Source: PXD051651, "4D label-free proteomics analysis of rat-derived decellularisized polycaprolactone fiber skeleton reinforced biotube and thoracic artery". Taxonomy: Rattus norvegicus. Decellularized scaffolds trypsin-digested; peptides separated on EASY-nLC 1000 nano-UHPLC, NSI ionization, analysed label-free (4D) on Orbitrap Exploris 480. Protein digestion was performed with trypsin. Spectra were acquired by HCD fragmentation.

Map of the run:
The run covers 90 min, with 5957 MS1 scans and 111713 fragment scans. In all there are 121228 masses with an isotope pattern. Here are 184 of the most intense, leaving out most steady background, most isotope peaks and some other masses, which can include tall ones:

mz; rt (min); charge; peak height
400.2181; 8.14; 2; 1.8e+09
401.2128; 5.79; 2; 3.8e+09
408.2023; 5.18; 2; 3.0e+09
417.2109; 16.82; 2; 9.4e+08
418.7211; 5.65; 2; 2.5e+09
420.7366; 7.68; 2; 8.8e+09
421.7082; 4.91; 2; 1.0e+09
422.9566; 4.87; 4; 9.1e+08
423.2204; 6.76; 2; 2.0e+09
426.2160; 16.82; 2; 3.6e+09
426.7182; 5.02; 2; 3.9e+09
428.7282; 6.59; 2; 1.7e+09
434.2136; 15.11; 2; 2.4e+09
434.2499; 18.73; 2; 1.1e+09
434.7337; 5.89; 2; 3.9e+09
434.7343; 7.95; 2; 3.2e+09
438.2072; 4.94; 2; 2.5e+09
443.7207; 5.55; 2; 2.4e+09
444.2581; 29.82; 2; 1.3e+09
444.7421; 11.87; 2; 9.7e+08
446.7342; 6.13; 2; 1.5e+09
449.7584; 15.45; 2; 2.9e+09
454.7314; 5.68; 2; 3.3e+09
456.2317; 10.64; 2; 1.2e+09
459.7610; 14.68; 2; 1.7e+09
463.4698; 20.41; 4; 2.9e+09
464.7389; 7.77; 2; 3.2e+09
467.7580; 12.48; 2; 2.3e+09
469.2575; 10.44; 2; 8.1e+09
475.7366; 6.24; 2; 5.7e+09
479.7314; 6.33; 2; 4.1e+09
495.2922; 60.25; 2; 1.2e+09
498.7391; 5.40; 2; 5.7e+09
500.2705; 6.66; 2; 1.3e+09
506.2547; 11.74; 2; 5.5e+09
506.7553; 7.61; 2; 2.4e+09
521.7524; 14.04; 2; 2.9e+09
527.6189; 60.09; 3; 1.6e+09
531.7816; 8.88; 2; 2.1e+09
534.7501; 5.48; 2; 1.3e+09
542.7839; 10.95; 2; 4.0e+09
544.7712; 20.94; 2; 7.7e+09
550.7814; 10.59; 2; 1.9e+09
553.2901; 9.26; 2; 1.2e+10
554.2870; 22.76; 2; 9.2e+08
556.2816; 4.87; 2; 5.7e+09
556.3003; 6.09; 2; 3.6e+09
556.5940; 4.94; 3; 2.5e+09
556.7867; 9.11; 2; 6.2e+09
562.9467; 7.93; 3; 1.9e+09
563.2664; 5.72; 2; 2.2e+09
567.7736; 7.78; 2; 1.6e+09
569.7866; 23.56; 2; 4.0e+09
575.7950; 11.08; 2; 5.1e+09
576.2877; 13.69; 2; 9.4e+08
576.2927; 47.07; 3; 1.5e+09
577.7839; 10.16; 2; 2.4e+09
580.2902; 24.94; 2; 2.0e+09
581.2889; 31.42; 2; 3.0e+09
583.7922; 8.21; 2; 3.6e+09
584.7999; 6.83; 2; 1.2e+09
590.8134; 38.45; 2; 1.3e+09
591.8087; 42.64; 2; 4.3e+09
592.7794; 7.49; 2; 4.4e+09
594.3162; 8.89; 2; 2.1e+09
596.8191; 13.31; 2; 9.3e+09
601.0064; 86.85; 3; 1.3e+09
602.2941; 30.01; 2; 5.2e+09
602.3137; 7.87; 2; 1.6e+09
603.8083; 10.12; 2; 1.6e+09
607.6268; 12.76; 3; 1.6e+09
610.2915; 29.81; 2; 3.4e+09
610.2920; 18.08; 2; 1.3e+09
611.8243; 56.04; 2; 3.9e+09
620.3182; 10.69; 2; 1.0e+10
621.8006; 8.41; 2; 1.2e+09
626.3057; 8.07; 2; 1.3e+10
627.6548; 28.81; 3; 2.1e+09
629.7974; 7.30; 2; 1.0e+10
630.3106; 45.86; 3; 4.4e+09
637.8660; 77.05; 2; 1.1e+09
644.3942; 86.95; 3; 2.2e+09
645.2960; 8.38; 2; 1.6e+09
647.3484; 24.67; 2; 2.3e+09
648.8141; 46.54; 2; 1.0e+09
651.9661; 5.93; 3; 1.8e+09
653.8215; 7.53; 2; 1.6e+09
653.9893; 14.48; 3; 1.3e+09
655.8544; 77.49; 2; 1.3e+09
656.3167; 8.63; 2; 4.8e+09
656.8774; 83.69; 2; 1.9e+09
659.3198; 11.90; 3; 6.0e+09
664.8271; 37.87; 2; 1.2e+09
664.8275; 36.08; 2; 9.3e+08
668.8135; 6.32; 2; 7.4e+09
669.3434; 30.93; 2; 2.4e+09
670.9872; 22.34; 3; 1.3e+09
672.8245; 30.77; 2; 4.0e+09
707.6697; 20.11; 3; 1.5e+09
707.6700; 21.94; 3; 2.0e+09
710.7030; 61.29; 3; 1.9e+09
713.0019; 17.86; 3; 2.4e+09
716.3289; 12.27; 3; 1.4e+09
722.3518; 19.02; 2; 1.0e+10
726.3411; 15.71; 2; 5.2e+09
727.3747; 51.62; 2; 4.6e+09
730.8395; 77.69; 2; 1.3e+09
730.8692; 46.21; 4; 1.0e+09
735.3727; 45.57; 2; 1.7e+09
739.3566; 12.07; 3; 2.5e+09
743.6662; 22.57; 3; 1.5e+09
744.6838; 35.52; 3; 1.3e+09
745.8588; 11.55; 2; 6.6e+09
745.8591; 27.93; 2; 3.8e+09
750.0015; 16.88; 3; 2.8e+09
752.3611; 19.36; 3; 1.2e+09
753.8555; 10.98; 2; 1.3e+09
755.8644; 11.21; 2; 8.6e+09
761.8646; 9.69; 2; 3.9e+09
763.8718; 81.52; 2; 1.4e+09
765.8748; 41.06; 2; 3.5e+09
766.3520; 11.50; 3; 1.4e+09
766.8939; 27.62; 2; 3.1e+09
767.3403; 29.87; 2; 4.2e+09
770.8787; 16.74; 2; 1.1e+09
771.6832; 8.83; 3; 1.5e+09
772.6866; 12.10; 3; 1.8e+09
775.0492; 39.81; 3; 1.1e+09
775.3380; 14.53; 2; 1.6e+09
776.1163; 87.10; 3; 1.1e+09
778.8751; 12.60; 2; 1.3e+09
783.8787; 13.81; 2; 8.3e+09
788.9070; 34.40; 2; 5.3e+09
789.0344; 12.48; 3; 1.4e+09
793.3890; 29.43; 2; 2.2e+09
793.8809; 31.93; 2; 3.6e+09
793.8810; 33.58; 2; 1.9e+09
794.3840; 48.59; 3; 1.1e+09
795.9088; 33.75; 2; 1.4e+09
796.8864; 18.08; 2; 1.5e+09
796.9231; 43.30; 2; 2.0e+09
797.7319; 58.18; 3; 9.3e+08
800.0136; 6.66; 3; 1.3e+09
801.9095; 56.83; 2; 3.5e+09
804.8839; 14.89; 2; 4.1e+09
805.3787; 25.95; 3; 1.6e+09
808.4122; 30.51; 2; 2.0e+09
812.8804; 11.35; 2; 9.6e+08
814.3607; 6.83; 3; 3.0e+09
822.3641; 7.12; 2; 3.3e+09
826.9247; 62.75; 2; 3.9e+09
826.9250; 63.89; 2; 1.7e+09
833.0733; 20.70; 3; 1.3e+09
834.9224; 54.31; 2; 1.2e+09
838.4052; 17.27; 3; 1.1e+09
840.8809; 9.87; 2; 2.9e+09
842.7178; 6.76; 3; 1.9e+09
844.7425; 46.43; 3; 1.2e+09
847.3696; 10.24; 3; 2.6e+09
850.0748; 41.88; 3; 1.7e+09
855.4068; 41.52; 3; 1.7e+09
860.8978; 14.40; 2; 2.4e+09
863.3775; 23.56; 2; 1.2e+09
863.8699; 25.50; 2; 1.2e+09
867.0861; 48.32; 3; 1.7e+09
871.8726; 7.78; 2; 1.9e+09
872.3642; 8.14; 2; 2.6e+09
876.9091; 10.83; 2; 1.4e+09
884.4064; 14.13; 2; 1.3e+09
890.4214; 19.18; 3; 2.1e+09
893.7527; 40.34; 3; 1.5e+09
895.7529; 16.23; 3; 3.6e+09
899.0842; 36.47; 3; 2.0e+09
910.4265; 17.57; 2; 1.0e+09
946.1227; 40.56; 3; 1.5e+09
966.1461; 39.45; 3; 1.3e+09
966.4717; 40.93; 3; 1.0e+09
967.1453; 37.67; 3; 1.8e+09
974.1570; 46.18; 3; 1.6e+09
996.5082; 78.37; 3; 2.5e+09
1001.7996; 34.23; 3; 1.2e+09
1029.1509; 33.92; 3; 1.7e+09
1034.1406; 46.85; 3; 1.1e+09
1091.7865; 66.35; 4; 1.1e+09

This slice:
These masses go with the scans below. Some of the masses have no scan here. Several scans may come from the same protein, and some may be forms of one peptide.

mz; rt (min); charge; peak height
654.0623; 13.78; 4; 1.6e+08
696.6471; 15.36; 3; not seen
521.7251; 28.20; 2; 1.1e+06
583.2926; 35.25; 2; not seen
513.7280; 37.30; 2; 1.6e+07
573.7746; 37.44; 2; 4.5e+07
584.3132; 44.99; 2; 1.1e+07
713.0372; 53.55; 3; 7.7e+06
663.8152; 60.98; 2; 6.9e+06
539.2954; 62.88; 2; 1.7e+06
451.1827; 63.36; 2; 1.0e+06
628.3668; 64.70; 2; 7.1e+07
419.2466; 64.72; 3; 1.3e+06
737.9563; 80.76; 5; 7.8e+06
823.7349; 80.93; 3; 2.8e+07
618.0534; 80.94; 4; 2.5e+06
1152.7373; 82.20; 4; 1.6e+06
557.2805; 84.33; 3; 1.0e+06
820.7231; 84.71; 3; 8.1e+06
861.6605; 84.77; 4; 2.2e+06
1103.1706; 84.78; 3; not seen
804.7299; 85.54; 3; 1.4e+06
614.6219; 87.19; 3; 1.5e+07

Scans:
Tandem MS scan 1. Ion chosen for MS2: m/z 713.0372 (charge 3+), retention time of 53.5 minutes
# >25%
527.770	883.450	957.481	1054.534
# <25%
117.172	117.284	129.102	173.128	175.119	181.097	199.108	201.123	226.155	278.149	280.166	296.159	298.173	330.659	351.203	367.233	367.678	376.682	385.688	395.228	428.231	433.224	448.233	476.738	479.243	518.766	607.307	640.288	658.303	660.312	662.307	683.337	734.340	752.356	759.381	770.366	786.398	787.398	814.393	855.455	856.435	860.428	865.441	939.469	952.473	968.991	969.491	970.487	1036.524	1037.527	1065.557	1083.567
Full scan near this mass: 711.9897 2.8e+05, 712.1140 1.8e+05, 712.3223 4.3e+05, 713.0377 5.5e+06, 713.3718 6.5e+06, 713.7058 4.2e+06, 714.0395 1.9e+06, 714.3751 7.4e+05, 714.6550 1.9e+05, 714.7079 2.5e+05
Candidates, best first:
  TVPKPGDTSSLPPTVPDC[+57.0215]LR: confident, 99%
Source protein: Ectonucleotide pyrophosphatase/phosphodiesterase family member 3 (Enpp3, P97675)
What each peak is: 173.128 -> a_2; 175.119 -> y_1; 181.097 -> internal PT-18; 199.108 -> internal PT; 201.123 -> b_2; 226.155 -> internal PK; 278.149 -> internal PPT-18; 280.166 -> b_3-18; 296.159 -> internal PPT; 298.173 -> b_3; 330.659 -> y_5^2+; 395.228 -> internal SLPP; 433.224 -> b_9-18^2+; 448.233 -> y_3; 476.738 -> b_10-18^2+; 479.243 -> y_8^2+; 518.766 -> y_9-18^2+; 527.770 -> y_9^2+; 607.307 -> internal PPTVPD; 660.312 -> y_5; 759.381 -> y_6; 855.455 -> a_9; 860.428 -> y_7; 865.441 -> b_9-18; 883.450 -> b_9; 939.469 -> y_8-18; 952.473 -> b_10-18; 957.481 -> y_8; 968.991 -> y_18^2+; 969.491 -> y_18^2+ isotope; 970.487 -> b_10; 1036.524 -> y_9-18; 1037.527 -> y_9-18 isotope; 1054.534 -> y_9; 1065.557 -> b_11-18; 1083.567 -> b_11

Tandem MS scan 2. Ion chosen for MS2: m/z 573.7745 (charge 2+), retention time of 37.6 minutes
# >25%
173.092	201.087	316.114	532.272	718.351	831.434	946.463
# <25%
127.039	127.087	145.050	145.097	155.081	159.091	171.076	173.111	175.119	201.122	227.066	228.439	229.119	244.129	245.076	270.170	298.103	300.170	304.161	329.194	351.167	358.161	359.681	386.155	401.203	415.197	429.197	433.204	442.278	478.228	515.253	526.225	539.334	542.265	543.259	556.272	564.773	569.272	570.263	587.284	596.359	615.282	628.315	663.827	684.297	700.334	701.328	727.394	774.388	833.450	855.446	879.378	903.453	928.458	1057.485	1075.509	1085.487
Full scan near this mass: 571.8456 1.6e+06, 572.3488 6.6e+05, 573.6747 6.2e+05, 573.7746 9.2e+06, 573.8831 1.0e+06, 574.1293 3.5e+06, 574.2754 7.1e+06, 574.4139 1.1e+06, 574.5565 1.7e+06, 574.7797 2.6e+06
Candidates, best first:
  AEDLWVEER: confident, 99%
Source protein: Ectonucleotide pyrophosphatase/phosphodiesterase family member 3 (Enpp3, P97675)
What each peak is: 159.091 -> immonium W; 173.092 -> a_2; 175.119 -> y_1; 201.087 -> b_2; 201.122 -> internal DL-28; 227.066 -> internal ED-18; 229.119 -> internal DL; 245.076 -> internal ED; 298.103 -> b_3-18; 300.170 -> internal LW; 304.161 -> y_2; 316.114 -> b_3; 351.167 -> y_5-17^2+; 358.161 -> internal EDL; 359.681 -> y_5^2+; 401.203 -> a_4; 415.197 -> y_3-18; 429.197 -> b_4; 433.204 -> y_3; 532.272 -> y_4; 564.773 -> p-18^2+; 587.284 -> a_5; 615.282 -> b_5; 700.334 -> y_5-18; 701.328 -> y_5-17; 718.351 -> y_5; 831.434 -> y_6; 928.458 -> y_7-18; 946.463 -> y_7; 1057.485 -> y_8-18; 1075.509 -> y_8

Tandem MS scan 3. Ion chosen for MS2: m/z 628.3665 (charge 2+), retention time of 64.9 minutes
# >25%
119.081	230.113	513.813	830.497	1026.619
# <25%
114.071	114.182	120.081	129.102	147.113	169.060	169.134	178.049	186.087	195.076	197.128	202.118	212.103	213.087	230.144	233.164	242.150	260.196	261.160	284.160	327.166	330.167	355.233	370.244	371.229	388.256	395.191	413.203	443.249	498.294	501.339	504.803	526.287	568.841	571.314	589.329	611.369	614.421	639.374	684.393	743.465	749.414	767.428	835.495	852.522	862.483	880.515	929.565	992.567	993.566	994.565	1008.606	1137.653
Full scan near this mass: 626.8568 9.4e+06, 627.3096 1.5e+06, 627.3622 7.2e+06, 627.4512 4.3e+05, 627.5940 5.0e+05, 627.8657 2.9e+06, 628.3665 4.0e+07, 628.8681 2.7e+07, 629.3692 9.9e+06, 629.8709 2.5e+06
Candidates, best first:
  TQPVSEILQLK: confident, 99%
Source protein: Ectonucleotide pyrophosphatase/phosphodiesterase family member 3 (Enpp3, P97675)
What each peak is: 129.102 -> y_1-18; 147.113 -> y_1; 169.134 -> internal PV-28; 197.128 -> internal PV; 202.118 -> a_2; 212.103 -> b_2-18; 213.087 -> b_2-17; 230.113 -> b_2; 242.150 -> internal LQ; 260.196 -> y_2; 284.160 -> internal PVS; 327.166 -> b_3; 330.167 -> internal SEI; 355.233 -> internal ILQ; 370.244 -> y_3-18; 371.229 -> y_3-17; 388.256 -> y_3; 413.203 -> internal PVSE; 443.249 -> internal SEIL; 501.339 -> y_4; 504.803 -> y_9-18^2+; 513.813 -> y_9^2+; 526.287 -> internal PVSEI; 568.841 -> y_10-18^2+; 614.421 -> y_5; 639.374 -> internal PVSEIL; 743.465 -> y_6; 830.497 -> y_7; 929.565 -> y_8; 1008.606 -> y_9-18; 1026.619 -> y_9; 1137.653 -> y_10-17

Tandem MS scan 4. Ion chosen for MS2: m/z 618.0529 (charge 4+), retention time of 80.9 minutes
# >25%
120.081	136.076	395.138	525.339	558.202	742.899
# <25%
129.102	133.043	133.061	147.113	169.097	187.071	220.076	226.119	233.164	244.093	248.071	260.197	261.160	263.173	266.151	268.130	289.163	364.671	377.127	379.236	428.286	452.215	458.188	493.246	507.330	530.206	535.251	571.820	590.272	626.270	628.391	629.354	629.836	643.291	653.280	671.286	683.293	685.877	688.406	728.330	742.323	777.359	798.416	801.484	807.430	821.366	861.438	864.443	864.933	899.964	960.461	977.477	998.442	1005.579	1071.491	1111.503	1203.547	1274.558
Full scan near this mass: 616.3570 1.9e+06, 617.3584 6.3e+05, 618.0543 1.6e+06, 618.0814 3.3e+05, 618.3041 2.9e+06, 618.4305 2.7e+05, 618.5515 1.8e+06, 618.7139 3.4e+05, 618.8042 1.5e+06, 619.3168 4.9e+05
Candidates, best first:
  C[+57.0215]SFYLADQNIDHGFLYPPAIK: confident, 99%
Source protein: Ectonucleotide pyrophosphatase/phosphodiesterase family member 3 (Enpp3, P97675)
What each peak is: 120.081 -> immonium F; 129.102 -> y_1-18; 133.043 -> a_1; 136.076 -> immonium Y; 147.113 -> y_1; 169.097 -> internal PA; 187.071 -> internal AD; 220.076 -> a_2; 233.164 -> internal FL-28; 244.093 -> internal DQ; 248.071 -> b_2; 260.197 -> y_2; 261.160 -> internal FL; 263.173 -> y_5^2+; 266.151 -> internal PPA; 377.127 -> b_3-18; 379.236 -> internal PPAI; 395.138 -> b_3; 428.286 -> y_4; 525.339 -> y_5; 530.206 -> a_4; 558.202 -> b_4; 571.820 -> y_10^2+; 643.291 -> a_5; 653.280 -> b_5-18; 671.286 -> b_5; 685.877 -> y_12^2+; 688.406 -> y_6; 742.323 -> b_6; 742.899 -> y_13^2+; 798.416 -> y_14-17^2+; 801.484 -> y_7; 864.443 -> y_15^2+; 899.964 -> y_16^2+; 1005.579 -> y_9

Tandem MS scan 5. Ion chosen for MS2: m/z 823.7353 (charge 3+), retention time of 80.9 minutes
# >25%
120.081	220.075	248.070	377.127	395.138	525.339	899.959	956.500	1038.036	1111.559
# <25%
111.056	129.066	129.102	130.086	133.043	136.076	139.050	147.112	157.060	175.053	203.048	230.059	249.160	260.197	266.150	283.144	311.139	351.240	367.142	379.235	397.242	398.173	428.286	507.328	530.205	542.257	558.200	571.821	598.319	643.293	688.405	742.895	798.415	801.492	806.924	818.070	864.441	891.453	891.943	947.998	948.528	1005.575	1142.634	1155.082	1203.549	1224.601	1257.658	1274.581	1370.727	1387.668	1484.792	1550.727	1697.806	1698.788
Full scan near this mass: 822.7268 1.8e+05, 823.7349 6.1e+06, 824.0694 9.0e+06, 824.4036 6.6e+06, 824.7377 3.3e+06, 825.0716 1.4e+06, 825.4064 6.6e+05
Same neutral mass as scan 4, in a different charge state and at about the same time. Recurring here: that scan's y_5, y_6, y_7, y_9, y_10^2+, y_13^2+, y_15^2+ and y_16^2+.
Candidates, best first:
  C[+57.0215]SFYLADQNIDHGFLYPPAIK: confident, 99%
Source protein: Ectonucleotide pyrophosphatase/phosphodiesterase family member 3 (Enpp3, P97675)
What each peak is: 120.081 -> immonium F; 129.102 -> y_1-18; 130.086 -> y_1-17; 133.043 -> a_1; 136.076 -> immonium Y; 147.112 -> y_1; 220.075 -> a_2; 230.059 -> b_2-18; 248.070 -> b_2; 260.197 -> y_2; 266.150 -> internal PPA; 283.144 -> internal FY-28; 311.139 -> internal FY; 367.142 -> a_3; 377.127 -> b_3-18; 379.235 -> internal PPAI; 395.138 -> b_3; 398.173 -> internal SFY; 428.286 -> y_4; 525.339 -> y_5; 530.205 -> a_4; 558.200 -> b_4; 571.821 -> y_10^2+; 688.405 -> y_6; 742.895 -> y_13^2+; 798.415 -> y_14-17^2+; 801.492 -> y_7; 806.924 -> y_14^2+; 864.441 -> y_15^2+; 891.453 -> y_16-17^2+; 899.959 -> y_16^2+; 956.500 -> y_17^2+; 1005.575 -> y_9; 1038.036 -> y_18^2+; 1111.559 -> y_19^2+; 1142.634 -> y_10; 1155.082 -> y_20^2+; 1257.658 -> y_11; 1484.792 -> y_13

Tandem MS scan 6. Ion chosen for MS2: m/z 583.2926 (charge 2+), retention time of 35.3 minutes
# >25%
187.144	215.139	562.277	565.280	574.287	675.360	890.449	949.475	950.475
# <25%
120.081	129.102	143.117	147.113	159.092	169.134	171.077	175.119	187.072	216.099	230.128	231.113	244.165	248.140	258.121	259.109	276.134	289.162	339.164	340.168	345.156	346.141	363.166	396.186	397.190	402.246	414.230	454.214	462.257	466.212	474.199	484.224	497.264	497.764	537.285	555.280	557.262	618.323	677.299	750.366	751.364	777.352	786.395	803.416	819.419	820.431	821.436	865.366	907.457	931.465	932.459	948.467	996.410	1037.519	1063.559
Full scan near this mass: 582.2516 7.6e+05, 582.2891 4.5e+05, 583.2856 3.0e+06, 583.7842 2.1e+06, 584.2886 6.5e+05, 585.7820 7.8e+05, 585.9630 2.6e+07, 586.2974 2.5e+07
Candidates, best first:
  QFSQLC[+57.0215]LNR: confident, 99%
Source protein: FXYD domain-containing ion transport regulator 5 (Fxyd5, P59647)
What each peak is: 120.081 -> immonium F; 175.119 -> y_1; 248.140 -> a_2; 258.121 -> b_2-18; 259.109 -> b_2-17; 276.134 -> b_2; 289.162 -> y_2; 345.156 -> b_3-18; 346.141 -> b_3-17; 363.166 -> b_3; 402.246 -> y_3; 474.199 -> b_4-17; 562.277 -> y_4; 574.287 -> p-18^2+; 675.360 -> y_5; 786.395 -> y_6-17; 803.416 -> y_6; 890.449 -> y_7; 1037.519 -> y_8

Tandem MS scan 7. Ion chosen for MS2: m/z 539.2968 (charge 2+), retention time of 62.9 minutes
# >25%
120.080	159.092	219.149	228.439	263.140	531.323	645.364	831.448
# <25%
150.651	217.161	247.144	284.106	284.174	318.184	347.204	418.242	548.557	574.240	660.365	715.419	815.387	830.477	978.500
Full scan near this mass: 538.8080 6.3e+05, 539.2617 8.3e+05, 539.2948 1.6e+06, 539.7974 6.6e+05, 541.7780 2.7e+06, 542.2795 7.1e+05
Candidates, best first:
  VFWNLAATR: confident, 99%
Source protein: Protein CLN8 (Cln8, Q6AYM9)
What each peak is: 120.080 -> immonium F; 159.092 -> immonium W; 219.149 -> a_2; 247.144 -> b_2; 347.204 -> y_3; 418.242 -> y_4; 531.323 -> y_5; 645.364 -> y_6; 831.448 -> y_7

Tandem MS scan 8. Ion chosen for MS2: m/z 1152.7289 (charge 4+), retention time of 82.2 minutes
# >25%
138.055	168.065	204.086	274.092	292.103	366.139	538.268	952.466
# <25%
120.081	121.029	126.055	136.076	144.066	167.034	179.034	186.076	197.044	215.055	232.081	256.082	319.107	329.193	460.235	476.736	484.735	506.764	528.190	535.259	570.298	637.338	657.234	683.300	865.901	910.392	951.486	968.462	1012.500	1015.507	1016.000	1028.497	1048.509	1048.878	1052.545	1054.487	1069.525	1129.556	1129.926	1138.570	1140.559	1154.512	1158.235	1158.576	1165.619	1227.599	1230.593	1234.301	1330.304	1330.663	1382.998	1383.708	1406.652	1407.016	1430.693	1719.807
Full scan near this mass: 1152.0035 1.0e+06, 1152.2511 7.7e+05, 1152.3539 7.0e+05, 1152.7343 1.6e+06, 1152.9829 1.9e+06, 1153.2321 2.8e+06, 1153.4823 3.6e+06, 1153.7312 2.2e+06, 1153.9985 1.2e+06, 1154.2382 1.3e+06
Candidates, best first: unidentified

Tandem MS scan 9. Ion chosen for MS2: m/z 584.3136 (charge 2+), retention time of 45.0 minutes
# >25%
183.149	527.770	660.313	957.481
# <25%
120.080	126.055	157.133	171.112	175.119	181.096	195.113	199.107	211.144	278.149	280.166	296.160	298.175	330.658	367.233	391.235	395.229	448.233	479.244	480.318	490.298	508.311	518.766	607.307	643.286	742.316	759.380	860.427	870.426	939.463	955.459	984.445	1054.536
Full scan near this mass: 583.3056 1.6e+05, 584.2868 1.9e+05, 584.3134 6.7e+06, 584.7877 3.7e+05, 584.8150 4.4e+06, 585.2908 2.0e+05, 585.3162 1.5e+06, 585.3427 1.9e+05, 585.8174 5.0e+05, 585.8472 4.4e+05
Relative to scan 1, this peptide measures about 969.48 Da lighter. The peaks in common include that scan's y_5, y_5^2+, y_6, y_7, y_8, y_8^2+, y_9 and y_9^2+.
Candidates, best first:
  LPPTVPDC[+57.0215]LR: confident, 99%
Source protein: Ectonucleotide pyrophosphatase/phosphodiesterase family member 3 (Enpp3, P97675)
What each peak is: 171.112 -> internal PT-28; 175.119 -> y_1; 181.096 -> internal PT-18; 183.149 -> a_2; 195.113 -> internal PP; 199.107 -> internal PT; 211.144 -> b_2; 278.149 -> internal PPT-18; 280.166 -> internal PTV-18; 296.160 -> internal PPT; 298.175 -> internal PTV; 330.658 -> y_5^2+; 391.235 -> b_4-18; 395.229 -> internal PPTV; 448.233 -> y_3; 479.244 -> y_8^2+; 480.318 -> a_5; 490.298 -> b_5-18; 508.311 -> b_5; 518.766 -> y_9-18^2+; 527.770 -> y_9^2+; 607.307 -> internal PPTVPD; 643.286 -> y_5-17; 660.313 -> y_5; 759.380 -> y_6; 860.427 -> y_7; 939.463 -> y_8-18; 957.481 -> y_8; 1054.536 -> y_9

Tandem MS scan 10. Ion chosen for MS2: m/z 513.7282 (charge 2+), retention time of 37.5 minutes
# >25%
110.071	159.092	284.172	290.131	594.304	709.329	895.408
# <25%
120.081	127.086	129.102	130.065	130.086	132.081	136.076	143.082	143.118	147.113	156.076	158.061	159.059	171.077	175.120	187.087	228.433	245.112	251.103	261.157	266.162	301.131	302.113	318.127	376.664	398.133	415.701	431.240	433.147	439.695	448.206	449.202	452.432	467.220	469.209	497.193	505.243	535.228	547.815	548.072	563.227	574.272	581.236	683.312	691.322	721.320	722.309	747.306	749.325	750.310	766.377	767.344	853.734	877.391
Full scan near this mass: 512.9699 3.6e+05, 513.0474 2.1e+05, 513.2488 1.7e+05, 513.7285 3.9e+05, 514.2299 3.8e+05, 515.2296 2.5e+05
Candidates, best first:
  MWDYFHK: confident, 99%
Source protein: Ectonucleotide pyrophosphatase/phosphodiesterase family member 3 (Enpp3, P97675)
What each peak is: 110.071 -> immonium H; 120.081 -> immonium F; 129.102 -> y_1-18; 130.086 -> y_1-17; 136.076 -> immonium Y; 147.113 -> y_1; 159.092 -> immonium W; 266.162 -> y_2-18; 284.172 -> y_2; 290.131 -> a_2; 302.113 -> internal WD; 318.127 -> b_2; 431.240 -> y_3; 439.695 -> y_6-17^2+; 448.206 -> y_6^2+; 563.227 -> internal DYFH; 594.304 -> y_4; 691.322 -> y_5-18; 709.329 -> y_5; 877.391 -> y_6-18; 895.408 -> y_6

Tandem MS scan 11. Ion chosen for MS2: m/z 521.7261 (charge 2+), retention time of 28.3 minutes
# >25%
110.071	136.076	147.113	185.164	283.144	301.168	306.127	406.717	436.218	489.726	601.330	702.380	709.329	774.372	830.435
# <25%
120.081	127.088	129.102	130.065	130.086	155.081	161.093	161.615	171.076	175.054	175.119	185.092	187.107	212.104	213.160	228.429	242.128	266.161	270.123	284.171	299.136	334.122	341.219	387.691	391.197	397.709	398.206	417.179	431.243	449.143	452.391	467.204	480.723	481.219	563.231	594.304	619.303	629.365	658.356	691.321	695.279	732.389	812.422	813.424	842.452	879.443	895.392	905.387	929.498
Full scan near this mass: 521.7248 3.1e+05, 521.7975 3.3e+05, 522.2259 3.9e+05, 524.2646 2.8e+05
Against scan 10, the neutral mass is about 16.00 Da heavier. Shared peaks include scan 10's y_1, y_2, y_3, y_4 and y_5. Moved by the same mass: that scan's b_2 to 334.122.
Candidates, best first:
  M[+15.9949]WDYFHK: confident, 99%
Source protein: Ectonucleotide pyrophosphatase/phosphodiesterase family member 3 (Enpp3, P97675)
What each peak is: 110.071 -> immonium H; 120.081 -> immonium F; 129.102 -> y_1-18; 130.086 -> y_1-17; 136.076 -> immonium Y; 147.113 -> y_1; 266.161 -> y_2-18; 270.123 -> b_2-64; 284.171 -> y_2; 306.127 -> a_2; 334.122 -> b_2; 431.243 -> y_3; 449.143 -> b_3; 489.726 -> p-64^2+; 594.304 -> y_4; 691.321 -> y_5-18; 695.279 -> b_5-64; 709.329 -> y_5
Likely also present: LVQTPLTDR (2+), giving 175.119 -> y_1; 213.160 -> b_2; 341.219 -> b_3; 601.330 -> y_5; 702.380 -> y_6; 830.435 -> y_7; 929.498 -> y_8

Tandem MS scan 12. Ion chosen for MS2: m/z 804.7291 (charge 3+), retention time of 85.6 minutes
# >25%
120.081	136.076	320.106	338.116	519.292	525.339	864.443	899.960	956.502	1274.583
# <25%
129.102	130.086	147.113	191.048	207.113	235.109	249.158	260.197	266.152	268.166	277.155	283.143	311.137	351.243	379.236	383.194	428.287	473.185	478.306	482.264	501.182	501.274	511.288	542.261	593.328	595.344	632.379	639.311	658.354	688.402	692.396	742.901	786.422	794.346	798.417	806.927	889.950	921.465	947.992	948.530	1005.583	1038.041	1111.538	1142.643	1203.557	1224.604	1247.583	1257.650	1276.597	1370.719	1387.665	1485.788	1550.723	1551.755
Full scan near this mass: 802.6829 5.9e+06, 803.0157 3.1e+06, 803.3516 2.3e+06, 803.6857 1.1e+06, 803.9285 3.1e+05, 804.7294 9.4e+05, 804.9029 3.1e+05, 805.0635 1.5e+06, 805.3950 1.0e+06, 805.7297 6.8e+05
Relative to scan 4, the neutral mass is about 57.02 Da lighter. The peaks in common include scan 4's y_2, y_4, y_5, y_6, y_9, y_13^2+, y_15^2+ and y_16^2+. Shifted by that mass: scan 4's b_2 to 191.048, b_3 to 338.116, b_4 to 501.182.
Candidates, best first:
  CSFYLADQNIDHGFLYPPAIK: confident, 99%
Source protein: Ectonucleotide pyrophosphatase/phosphodiesterase family member 3 (Enpp3, P97675)
What each peak is: 120.081 -> immonium F; 129.102 -> y_1-18; 130.086 -> y_1-17; 136.076 -> immonium Y; 147.113 -> y_1; 191.048 -> b_2; 207.113 -> internal SF-28; 235.109 -> internal SF; 249.158 -> internal YL-28; 260.197 -> y_2; 266.152 -> internal PPA; 277.155 -> internal YL; 283.143 -> internal FY-28; 311.137 -> internal FY; 320.106 -> b_3-18; 338.116 -> b_3; 379.236 -> internal PPAI; 428.287 -> y_4; 473.185 -> a_4; 501.182 -> b_4; 525.339 -> y_5; 688.402 -> y_6; 742.901 -> y_13^2+; 798.417 -> y_14-17^2+; 806.927 -> y_14^2+; 864.443 -> y_15^2+; 899.960 -> y_16^2+; 947.992 -> y_17-17^2+; 956.502 -> y_17^2+; 1005.583 -> y_9; 1038.041 -> y_18^2+; 1142.643 -> y_10; 1257.650 -> y_11

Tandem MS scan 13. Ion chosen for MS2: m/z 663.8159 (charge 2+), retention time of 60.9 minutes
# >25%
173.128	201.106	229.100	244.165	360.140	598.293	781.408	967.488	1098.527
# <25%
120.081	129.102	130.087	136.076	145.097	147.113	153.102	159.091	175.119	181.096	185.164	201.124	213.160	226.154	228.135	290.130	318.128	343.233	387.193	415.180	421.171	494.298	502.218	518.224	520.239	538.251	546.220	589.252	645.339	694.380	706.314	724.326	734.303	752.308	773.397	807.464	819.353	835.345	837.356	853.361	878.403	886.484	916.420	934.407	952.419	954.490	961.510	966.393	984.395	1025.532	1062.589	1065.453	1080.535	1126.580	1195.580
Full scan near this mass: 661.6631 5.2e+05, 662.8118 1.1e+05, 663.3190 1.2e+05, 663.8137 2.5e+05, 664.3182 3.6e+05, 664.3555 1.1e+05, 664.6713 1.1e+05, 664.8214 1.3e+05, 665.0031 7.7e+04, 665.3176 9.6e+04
Candidates, best first:
  MPMWSSYTVPK: confident, 99%
Source protein: Ectonucleotide pyrophosphatase/phosphodiesterase family member 3 (Enpp3, P97675)
What each peak is: 129.102 -> y_1-18; 130.087 -> y_1-17; 136.076 -> immonium Y; 147.113 -> y_1; 159.091 -> immonium W; 173.128 -> internal TV-28; 201.106 -> a_2; 201.124 -> internal TV; 226.154 -> y_2-18; 229.100 -> b_2; 244.165 -> y_2; 290.130 -> internal MW-28; 318.128 -> internal MW; 343.233 -> y_3; 360.140 -> b_3; 415.180 -> internal PMW; 518.224 -> a_4; 546.220 -> b_4; 598.293 -> y_10^2+; 694.380 -> y_6; 752.308 -> internal PMWSSY; 781.408 -> y_7; 966.393 -> b_8-18; 967.488 -> y_8; 984.395 -> b_8; 1065.453 -> b_9-18; 1098.527 -> y_9; 1195.580 -> y_10

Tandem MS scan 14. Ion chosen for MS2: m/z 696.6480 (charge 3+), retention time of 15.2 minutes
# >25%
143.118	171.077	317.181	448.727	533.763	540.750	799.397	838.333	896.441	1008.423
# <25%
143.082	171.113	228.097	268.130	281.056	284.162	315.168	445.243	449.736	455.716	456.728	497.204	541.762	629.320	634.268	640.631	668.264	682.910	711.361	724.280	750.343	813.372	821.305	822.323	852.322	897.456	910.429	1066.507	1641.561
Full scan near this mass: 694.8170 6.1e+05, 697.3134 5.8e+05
Candidates, best first: unknown

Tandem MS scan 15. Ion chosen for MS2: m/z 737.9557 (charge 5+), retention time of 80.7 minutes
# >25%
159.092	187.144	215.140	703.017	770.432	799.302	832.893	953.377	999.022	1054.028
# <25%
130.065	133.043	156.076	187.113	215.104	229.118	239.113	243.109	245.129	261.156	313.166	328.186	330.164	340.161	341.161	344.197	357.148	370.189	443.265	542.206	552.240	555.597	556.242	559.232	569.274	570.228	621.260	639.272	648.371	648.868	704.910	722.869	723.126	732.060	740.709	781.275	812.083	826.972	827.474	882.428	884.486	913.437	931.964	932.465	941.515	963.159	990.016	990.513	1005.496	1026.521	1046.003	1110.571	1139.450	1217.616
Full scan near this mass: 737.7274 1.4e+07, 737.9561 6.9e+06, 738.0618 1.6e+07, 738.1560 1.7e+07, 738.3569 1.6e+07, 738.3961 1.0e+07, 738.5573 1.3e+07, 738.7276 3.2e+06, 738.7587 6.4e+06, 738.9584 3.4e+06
Candidates, best first:
  THTPDSC[+57.0215]PGWLDVLPFVVPHRPTNVESC[+57.0215]PENK: probable, 90%
Source protein: Ectonucleotide pyrophosphatase/phosphodiesterase family member 3 (Enpp3, P97675)
What each peak is: 133.043 -> immonium C(cam); 159.092 -> immonium W; 215.104 -> internal DV; 229.118 -> internal LD; 239.113 -> b_2; 245.129 -> internal PF; 261.156 -> y_2; 328.186 -> internal LDV; 340.161 -> b_3; 341.161 -> internal PGW; 344.197 -> internal PFV; 443.265 -> internal PFVV; 552.240 -> b_5; 555.597 -> y_14^3+; 569.274 -> internal PGWLD; 570.228 -> b_10^2+; 621.260 -> b_6-18; 639.272 -> b_6; 703.017 -> y_18^3+; 740.709 -> y_19^3+; 799.302 -> b_7; 812.083 -> y_21^3+; 832.893 -> y_14^2+; 882.428 -> y_15^2+; 931.964 -> y_16^2+; 932.465 -> y_16^2+ isotope; 953.377 -> b_9; 963.159 -> y_25^3+; 1005.496 -> y_17^2+; 1054.028 -> y_18^2+; 1110.571 -> y_19^2+; 1139.450 -> b_10; 1217.616 -> y_21^2+

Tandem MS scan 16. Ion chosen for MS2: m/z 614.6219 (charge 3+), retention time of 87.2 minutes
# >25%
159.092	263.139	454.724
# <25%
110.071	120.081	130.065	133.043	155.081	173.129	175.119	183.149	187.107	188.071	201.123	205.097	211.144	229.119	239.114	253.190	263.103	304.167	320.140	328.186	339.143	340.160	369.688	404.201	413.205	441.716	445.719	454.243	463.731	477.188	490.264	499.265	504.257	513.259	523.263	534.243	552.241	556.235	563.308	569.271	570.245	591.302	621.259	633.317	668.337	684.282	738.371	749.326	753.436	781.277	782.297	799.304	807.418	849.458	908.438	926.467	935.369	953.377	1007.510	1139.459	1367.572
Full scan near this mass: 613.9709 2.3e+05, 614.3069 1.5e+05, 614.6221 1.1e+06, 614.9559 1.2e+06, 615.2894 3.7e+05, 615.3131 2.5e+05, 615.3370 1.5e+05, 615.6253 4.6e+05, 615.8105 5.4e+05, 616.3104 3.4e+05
Relative to scan 15, the neutral mass is about 1843.90 Da lighter. The peaks in common include scan 15's b_2, b_3, b_5, b_7, b_9 and b_10.
Candidates, best first:
  THTPDSC[+57.0215]PGWLDVLPF: confident, 99%
Source protein: Ectonucleotide pyrophosphatase/phosphodiesterase family member 3 (Enpp3, P97675)
What each peak is: 110.071 -> immonium H; 120.081 -> immonium F; 133.043 -> immonium C(cam); 155.081 -> internal PG; 159.092 -> immonium W; 183.149 -> internal LP-28; 201.123 -> internal LD-28; 211.144 -> internal LP; 229.119 -> internal LD; 239.114 -> b_2; 263.139 -> y_2; 320.140 -> b_6^2+; 328.186 -> internal LDV; 340.160 -> b_3; 454.243 -> internal PGWL; 477.188 -> b_9^2+; 552.241 -> b_5; 569.271 -> internal PGWLD; 621.259 -> b_6-18; 668.337 -> internal PGWLDV; 684.282 -> b_12^2+; 799.304 -> b_7; 935.369 -> b_9-18; 953.377 -> b_9; 1139.459 -> b_10; 1367.572 -> b_12

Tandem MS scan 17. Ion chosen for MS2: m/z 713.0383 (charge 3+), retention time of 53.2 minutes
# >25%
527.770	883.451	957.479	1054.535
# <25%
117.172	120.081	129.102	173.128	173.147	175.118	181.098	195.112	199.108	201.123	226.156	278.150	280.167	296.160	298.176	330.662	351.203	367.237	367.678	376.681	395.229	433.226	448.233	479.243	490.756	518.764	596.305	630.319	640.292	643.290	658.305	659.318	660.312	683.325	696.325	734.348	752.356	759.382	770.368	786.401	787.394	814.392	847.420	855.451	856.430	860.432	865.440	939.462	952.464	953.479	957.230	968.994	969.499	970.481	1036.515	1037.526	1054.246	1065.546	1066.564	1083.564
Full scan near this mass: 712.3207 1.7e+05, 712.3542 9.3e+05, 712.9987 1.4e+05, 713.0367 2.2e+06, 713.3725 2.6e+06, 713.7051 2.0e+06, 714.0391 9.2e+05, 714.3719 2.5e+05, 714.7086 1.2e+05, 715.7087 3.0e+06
Same precursor as scan 1 and at about the same time. Recurring here: that scan's y_5^2+, y_6, y_7, y_8, y_8^2+, y_9, y_9^2+ and y_18^2+.
Candidates, best first:
  TVPKPGDTSSLPPTVPDC[+57.0215]LR: confident, 99%
Source protein: Ectonucleotide pyrophosphatase/phosphodiesterase family member 3 (Enpp3, P97675)
What each peak is: 173.128 -> a_2; 175.118 -> y_1; 181.098 -> internal PT-18; 195.112 -> internal PP; 199.108 -> internal PT; 201.123 -> b_2; 226.156 -> internal PK; 278.150 -> internal PPT-18; 280.167 -> b_3-18; 296.160 -> internal PPT; 298.176 -> b_3; 330.662 -> y_5^2+; 395.229 -> internal SLPP; 433.226 -> b_9-18^2+; 448.233 -> y_3; 479.243 -> y_8^2+; 518.764 -> y_9-18^2+; 527.770 -> y_9^2+; 596.305 -> internal PKPGDT; 643.290 -> y_5-17; 660.312 -> y_5; 759.382 -> y_6; 770.368 -> y_14-18^2+; 847.420 -> y_16-18^2+; 855.451 -> a_9; 860.432 -> y_7; 865.440 -> b_9-18; 883.451 -> b_9; 939.462 -> y_8-18; 952.464 -> b_10-18; 957.479 -> y_8; 968.994 -> y_18^2+; 969.499 -> y_18^2+ isotope; 970.481 -> b_10; 1036.515 -> y_9-18; 1037.526 -> y_9-18 isotope; 1054.535 -> y_9; 1065.546 -> b_11-18; 1083.564 -> b_11

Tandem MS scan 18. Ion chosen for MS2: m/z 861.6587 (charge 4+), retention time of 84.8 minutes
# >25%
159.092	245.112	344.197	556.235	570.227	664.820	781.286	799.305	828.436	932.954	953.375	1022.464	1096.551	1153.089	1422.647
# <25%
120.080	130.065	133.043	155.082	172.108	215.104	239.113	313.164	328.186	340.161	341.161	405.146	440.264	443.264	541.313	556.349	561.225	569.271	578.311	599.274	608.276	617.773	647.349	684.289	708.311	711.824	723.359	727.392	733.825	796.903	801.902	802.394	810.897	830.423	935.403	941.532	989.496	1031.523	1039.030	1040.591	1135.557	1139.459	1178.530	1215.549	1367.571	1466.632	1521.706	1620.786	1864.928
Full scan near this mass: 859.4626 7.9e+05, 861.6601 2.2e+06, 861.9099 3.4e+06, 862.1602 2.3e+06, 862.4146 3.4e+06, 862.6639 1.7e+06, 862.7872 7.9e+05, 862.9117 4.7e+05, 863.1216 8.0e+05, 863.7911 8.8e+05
Against scan 15, this peptide measures about 242.14 Da lighter. The peaks in common include scan 15's b_2, b_3, b_7, b_9, b_10 and b_10^2+. Moved by the same mass, divided by the ion's charge: scan 15's y_14^2+ to 711.824 (y_12^2+ here), y_16^2+ to 810.897 (y_14^2+ here), y_18^2+ to 932.954 (y_16^2+ here), y_19^2+ to 989.496 (y_17^2+ here), y_21^2+ to 1096.551 (y_19^2+ here).
Candidates, best first:
  THTPDSC[+57.0215]PGWLDVLPFVVPHRPTNVESC[+57.0215]PE: probable, 90%
Source protein: Ectonucleotide pyrophosphatase/phosphodiesterase family member 3 (Enpp3, P97675)
What each peak is: 120.080 -> immonium F; 133.043 -> immonium C(cam); 155.082 -> internal PG; 159.092 -> immonium W; 215.104 -> internal DV; 239.113 -> b_2; 245.112 -> y_2; 328.186 -> internal LDV; 340.161 -> b_3; 341.161 -> internal PGW; 344.197 -> internal PFV; 405.146 -> y_3; 443.264 -> internal PFVV; 561.225 -> b_10-18^2+; 569.271 -> internal PGWLD; 570.227 -> b_10^2+; 617.773 -> b_11-18^2+; 684.289 -> b_12^2+; 711.824 -> y_12^2+; 733.825 -> b_13^2+; 781.286 -> b_7-18; 799.305 -> b_7; 801.902 -> y_14-18^2+; 802.394 -> y_14-17^2+; 810.897 -> y_14^2+; 932.954 -> y_16^2+; 953.375 -> b_9; 989.496 -> y_17^2+; 1039.030 -> y_18^2+; 1096.551 -> y_19^2+; 1139.459 -> b_10; 1153.089 -> y_20^2+; 1367.571 -> b_12; 1422.647 -> y_12; 1466.632 -> b_13; 1521.706 -> y_13; 1620.786 -> y_14; 1864.928 -> y_16

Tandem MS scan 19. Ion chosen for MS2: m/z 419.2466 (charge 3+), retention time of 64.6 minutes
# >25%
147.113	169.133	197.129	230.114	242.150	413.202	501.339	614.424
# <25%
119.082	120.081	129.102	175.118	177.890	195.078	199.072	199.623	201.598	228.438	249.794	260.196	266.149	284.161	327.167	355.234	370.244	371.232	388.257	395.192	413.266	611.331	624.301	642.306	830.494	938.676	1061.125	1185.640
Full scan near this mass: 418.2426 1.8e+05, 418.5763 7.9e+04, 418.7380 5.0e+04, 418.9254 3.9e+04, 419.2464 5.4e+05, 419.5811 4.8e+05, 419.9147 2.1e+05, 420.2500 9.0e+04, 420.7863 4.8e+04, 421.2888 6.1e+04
The same neutral mass as scan 3, at another charge and at about the same time. The peaks in common include scan 3's b_2, b_3, y_1, y_2, y_3, y_4, y_5 and y_7.
Candidates, best first:
  TQPVSEILQLK: confident, 99%
Source protein: Ectonucleotide pyrophosphatase/phosphodiesterase family member 3 (Enpp3, P97675)
What each peak is: 129.102 -> y_1-18; 147.113 -> y_1; 169.133 -> internal PV-28; 197.129 -> internal PV; 230.114 -> b_2; 242.150 -> internal LQ; 260.196 -> y_2; 266.149 -> internal PVS-18; 284.161 -> internal PVS; 327.167 -> b_3; 355.234 -> internal ILQ; 370.244 -> y_3-18; 371.232 -> y_3-17; 388.257 -> y_3; 413.202 -> internal PVSE; 501.339 -> y_4; 614.424 -> y_5; 624.301 -> b_6-18; 642.306 -> b_6; 830.494 -> y_7

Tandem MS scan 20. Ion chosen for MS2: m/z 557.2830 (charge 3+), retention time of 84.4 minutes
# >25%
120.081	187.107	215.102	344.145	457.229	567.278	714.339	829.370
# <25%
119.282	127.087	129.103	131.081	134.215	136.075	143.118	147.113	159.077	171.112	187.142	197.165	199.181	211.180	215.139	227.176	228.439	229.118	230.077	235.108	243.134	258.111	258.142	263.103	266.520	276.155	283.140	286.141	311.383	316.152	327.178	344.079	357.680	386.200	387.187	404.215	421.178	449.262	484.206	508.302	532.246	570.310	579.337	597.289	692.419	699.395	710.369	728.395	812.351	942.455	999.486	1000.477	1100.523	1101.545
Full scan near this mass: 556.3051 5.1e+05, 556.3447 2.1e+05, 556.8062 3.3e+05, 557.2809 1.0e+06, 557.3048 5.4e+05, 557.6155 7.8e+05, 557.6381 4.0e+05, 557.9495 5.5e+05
Candidates, best first:
  DVELLTGLDFYQEK: confident, 99%
Source protein: Ectonucleotide pyrophosphatase/phosphodiesterase family member 3 (Enpp3, P97675)
What each peak is: 120.081 -> immonium F; 129.103 -> y_1-18; 131.081 -> internal TG-28; 136.075 -> immonium Y; 143.118 -> internal GL-28; 147.113 -> y_1; 159.077 -> internal TG; 171.112 -> internal GL; 187.107 -> a_2; 187.142 -> internal LT-28; 199.181 -> internal LL-28; 215.102 -> b_2; 215.139 -> internal LT; 227.176 -> internal LL; 229.118 -> internal VE; 235.108 -> internal DF-28; 243.134 -> internal EL; 258.111 -> internal QE; 258.142 -> y_2-18; 263.103 -> internal DF; 276.155 -> y_2; 286.141 -> internal GLD; 316.152 -> a_3; 344.145 -> b_3; 357.680 -> y_5^2+; 386.200 -> y_3-18; 387.187 -> y_3-17; 404.215 -> y_3; 457.229 -> b_4; 567.278 -> y_4; 570.310 -> b_5; 710.369 -> b_7-18; 714.339 -> y_5; 812.351 -> y_6-17; 829.370 -> y_6; 942.455 -> y_7; 999.486 -> y_8; 1100.523 -> y_9

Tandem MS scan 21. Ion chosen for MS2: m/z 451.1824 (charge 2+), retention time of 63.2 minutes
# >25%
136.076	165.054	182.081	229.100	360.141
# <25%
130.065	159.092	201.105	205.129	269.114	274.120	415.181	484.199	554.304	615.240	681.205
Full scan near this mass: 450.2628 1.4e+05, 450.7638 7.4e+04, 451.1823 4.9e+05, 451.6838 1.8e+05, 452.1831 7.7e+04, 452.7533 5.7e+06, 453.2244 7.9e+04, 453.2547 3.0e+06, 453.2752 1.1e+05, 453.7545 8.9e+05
Relative to scan 13, this peptide measures about 425.27 Da lighter. Recurring here: scan 13's b_2 and b_3. Moved by the same mass: scan 13's y_6 to 269.114 (y_2 here).
Candidates, best first:
  MPMWSSY: probable, 95%
Source protein: Ectonucleotide pyrophosphatase/phosphodiesterase family member 3 (Enpp3, P97675)
What each peak is: 136.076 -> immonium Y; 159.092 -> immonium W; 182.081 -> y_1; 201.105 -> a_2; 229.100 -> b_2; 269.114 -> y_2; 274.120 -> internal WS; 360.141 -> b_3; 415.181 -> internal PMW; 615.240 -> b_5-18

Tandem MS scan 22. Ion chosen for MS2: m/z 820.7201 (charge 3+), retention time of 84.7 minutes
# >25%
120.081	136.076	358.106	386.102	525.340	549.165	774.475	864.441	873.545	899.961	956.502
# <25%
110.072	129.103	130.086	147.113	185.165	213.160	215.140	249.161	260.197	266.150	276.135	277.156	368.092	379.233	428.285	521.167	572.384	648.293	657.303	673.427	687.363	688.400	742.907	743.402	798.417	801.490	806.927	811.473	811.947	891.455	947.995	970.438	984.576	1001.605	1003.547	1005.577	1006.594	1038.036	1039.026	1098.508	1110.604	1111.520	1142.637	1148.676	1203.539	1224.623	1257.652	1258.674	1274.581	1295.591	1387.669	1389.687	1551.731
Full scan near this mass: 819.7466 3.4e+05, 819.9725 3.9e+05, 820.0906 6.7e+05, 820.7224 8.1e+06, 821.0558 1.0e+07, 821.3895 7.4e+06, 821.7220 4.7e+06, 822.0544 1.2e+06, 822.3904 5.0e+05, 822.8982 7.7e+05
Relative to scan 4, the neutral mass is about 9.04 Da lighter. Shared peaks include scan 4's y_2, y_4, y_5, y_6, y_7, y_9, y_15^2+ and y_16^2+. Moved by the same mass: that scan's b_3 to 386.102, b_4 to 549.165.
Candidates, best first:
  C[+47.9847]SFYLADQNIDHGFLYPPAIK: probable, 85%
Source protein: Ectonucleotide pyrophosphatase/phosphodiesterase family member 3 (Enpp3, P97675)
What each peak is: 110.072 -> immonium H; 120.081 -> immonium F; 129.103 -> y_1-18; 130.086 -> y_1-17; 136.076 -> immonium Y; 147.113 -> y_1; 249.161 -> internal YL-28; 260.197 -> y_2; 266.150 -> internal PPA; 277.156 -> internal YL; 358.106 -> a_3; 368.092 -> b_3-18; 379.233 -> internal PPAI; 386.102 -> b_3; 428.285 -> y_4; 521.167 -> a_4; 525.340 -> y_5; 549.165 -> b_4; 688.400 -> y_6; 798.417 -> y_14-17^2+; 801.490 -> y_7; 806.927 -> y_14^2+; 864.441 -> y_15^2+; 891.455 -> y_16-17^2+; 899.961 -> y_16^2+; 947.995 -> y_17-17^2+; 956.502 -> y_17^2+; 1005.577 -> y_9; 1038.036 -> y_18^2+; 1142.637 -> y_10; 1257.652 -> y_11

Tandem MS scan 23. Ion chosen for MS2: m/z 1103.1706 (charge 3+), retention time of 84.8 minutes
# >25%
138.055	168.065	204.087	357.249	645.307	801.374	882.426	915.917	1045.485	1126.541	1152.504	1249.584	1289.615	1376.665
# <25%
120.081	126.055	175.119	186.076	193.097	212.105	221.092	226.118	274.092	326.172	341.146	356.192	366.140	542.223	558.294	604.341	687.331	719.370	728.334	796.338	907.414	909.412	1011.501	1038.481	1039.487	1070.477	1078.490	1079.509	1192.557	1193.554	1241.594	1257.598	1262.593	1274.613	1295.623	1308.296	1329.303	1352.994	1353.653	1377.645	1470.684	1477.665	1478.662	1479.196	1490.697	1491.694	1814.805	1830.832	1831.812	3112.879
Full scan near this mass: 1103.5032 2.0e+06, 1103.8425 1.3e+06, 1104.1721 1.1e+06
Candidates, best first:
  GYMPPSYIENPLDPNENSPFYYDNTTLR: confident, 99%
Source protein: FXYD domain-containing ion transport regulator 5 (Fxyd5, P59647)
What each peak is: 120.081 -> immonium F; 175.119 -> y_1; 193.097 -> a_2; 212.105 -> internal NP; 221.092 -> b_2; 326.172 -> internal PLD; 341.146 -> internal ENP; 542.223 -> internal PNENS; 558.294 -> internal PPSYI; 604.341 -> y_5; 645.307 -> y_10^2+; 687.331 -> internal PPSYIE; 719.370 -> y_6; 796.338 -> b_7; 801.374 -> y_13-18^2+; 882.426 -> y_7; 907.414 -> y_15-17^2+; 909.412 -> b_8; 915.917 -> y_15^2+; 1045.485 -> y_8; 1078.490 -> y_18^2+; 1152.504 -> b_10; 1192.557 -> y_9; 1193.554 -> y_9 isotope; 1289.615 -> y_10; 1376.665 -> y_11; 1477.665 -> b_13; 1478.662 -> y_25^2+; 1490.697 -> y_12; 1491.694 -> y_12 isotope; 1830.832 -> y_15

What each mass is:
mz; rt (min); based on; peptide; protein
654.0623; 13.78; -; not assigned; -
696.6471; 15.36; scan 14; not assigned; -
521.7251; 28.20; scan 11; M[+15.9949]WDYFHK; Enpp3
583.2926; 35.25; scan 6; QFSQLC[+57.0215]LNR; Fxyd5
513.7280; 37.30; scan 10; MWDYFHK; Enpp3
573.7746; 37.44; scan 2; AEDLWVEER; Enpp3
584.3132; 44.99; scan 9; LPPTVPDC[+57.0215]LR; Enpp3
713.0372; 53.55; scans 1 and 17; TVPKPGDTSSLPPTVPDC[+57.0215]LR; Enpp3
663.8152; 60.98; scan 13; MPMWSSYTVPK; Enpp3
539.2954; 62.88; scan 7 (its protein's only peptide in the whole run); VFWNLAATR; Cln8 (rests on one peptide)
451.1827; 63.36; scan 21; MPMWSSY; Enpp3
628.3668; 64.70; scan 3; TQPVSEILQLK; Enpp3
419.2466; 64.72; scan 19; TQPVSEILQLK; Enpp3
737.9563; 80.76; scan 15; THTPDSC[+57.0215]PGWLDVLPFVVPHRPTNVESC[+57.0215]PENK; Enpp3
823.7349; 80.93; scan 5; C[+57.0215]SFYLADQNIDHGFLYPPAIK; Enpp3
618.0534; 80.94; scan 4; C[+57.0215]SFYLADQNIDHGFLYPPAIK; Enpp3
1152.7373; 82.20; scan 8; not assigned; -
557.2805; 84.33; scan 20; DVELLTGLDFYQEK; Enpp3
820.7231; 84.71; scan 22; C[+47.9847]SFYLADQNIDHGFLYPPAIK; Enpp3
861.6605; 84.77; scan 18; THTPDSC[+57.0215]PGWLDVLPFVVPHRPTNVESC[+57.0215]PE; Enpp3
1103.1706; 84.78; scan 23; GYMPPSYIENPLDPNENSPFYYDNTTLR; Fxyd5
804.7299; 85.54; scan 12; CSFYLADQNIDHGFLYPPAIK; Enpp3
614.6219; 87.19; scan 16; THTPDSC[+57.0215]PGWLDVLPF; Enpp3

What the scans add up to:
- Scans 1, 2, 3, 4, 5, 9, 10, 11, 12, 13, 15, 16, 17, 18, 19, 20, 21 and 22: 12 peptides of Ectonucleotide pyrophosphatase/phosphodiesterase family member 3 (Enpp3, P97675). These scans cover residues 640-666, 679-699, 724-730, 791-831 and 841-865 of its 875 residues.
- Scans 6 and 23: 2 peptides of FXYD domain-containing ion transport regulator 5 (Fxyd5, P59647). These scans cover residues 116-143 and 168-176 of its 178 residues.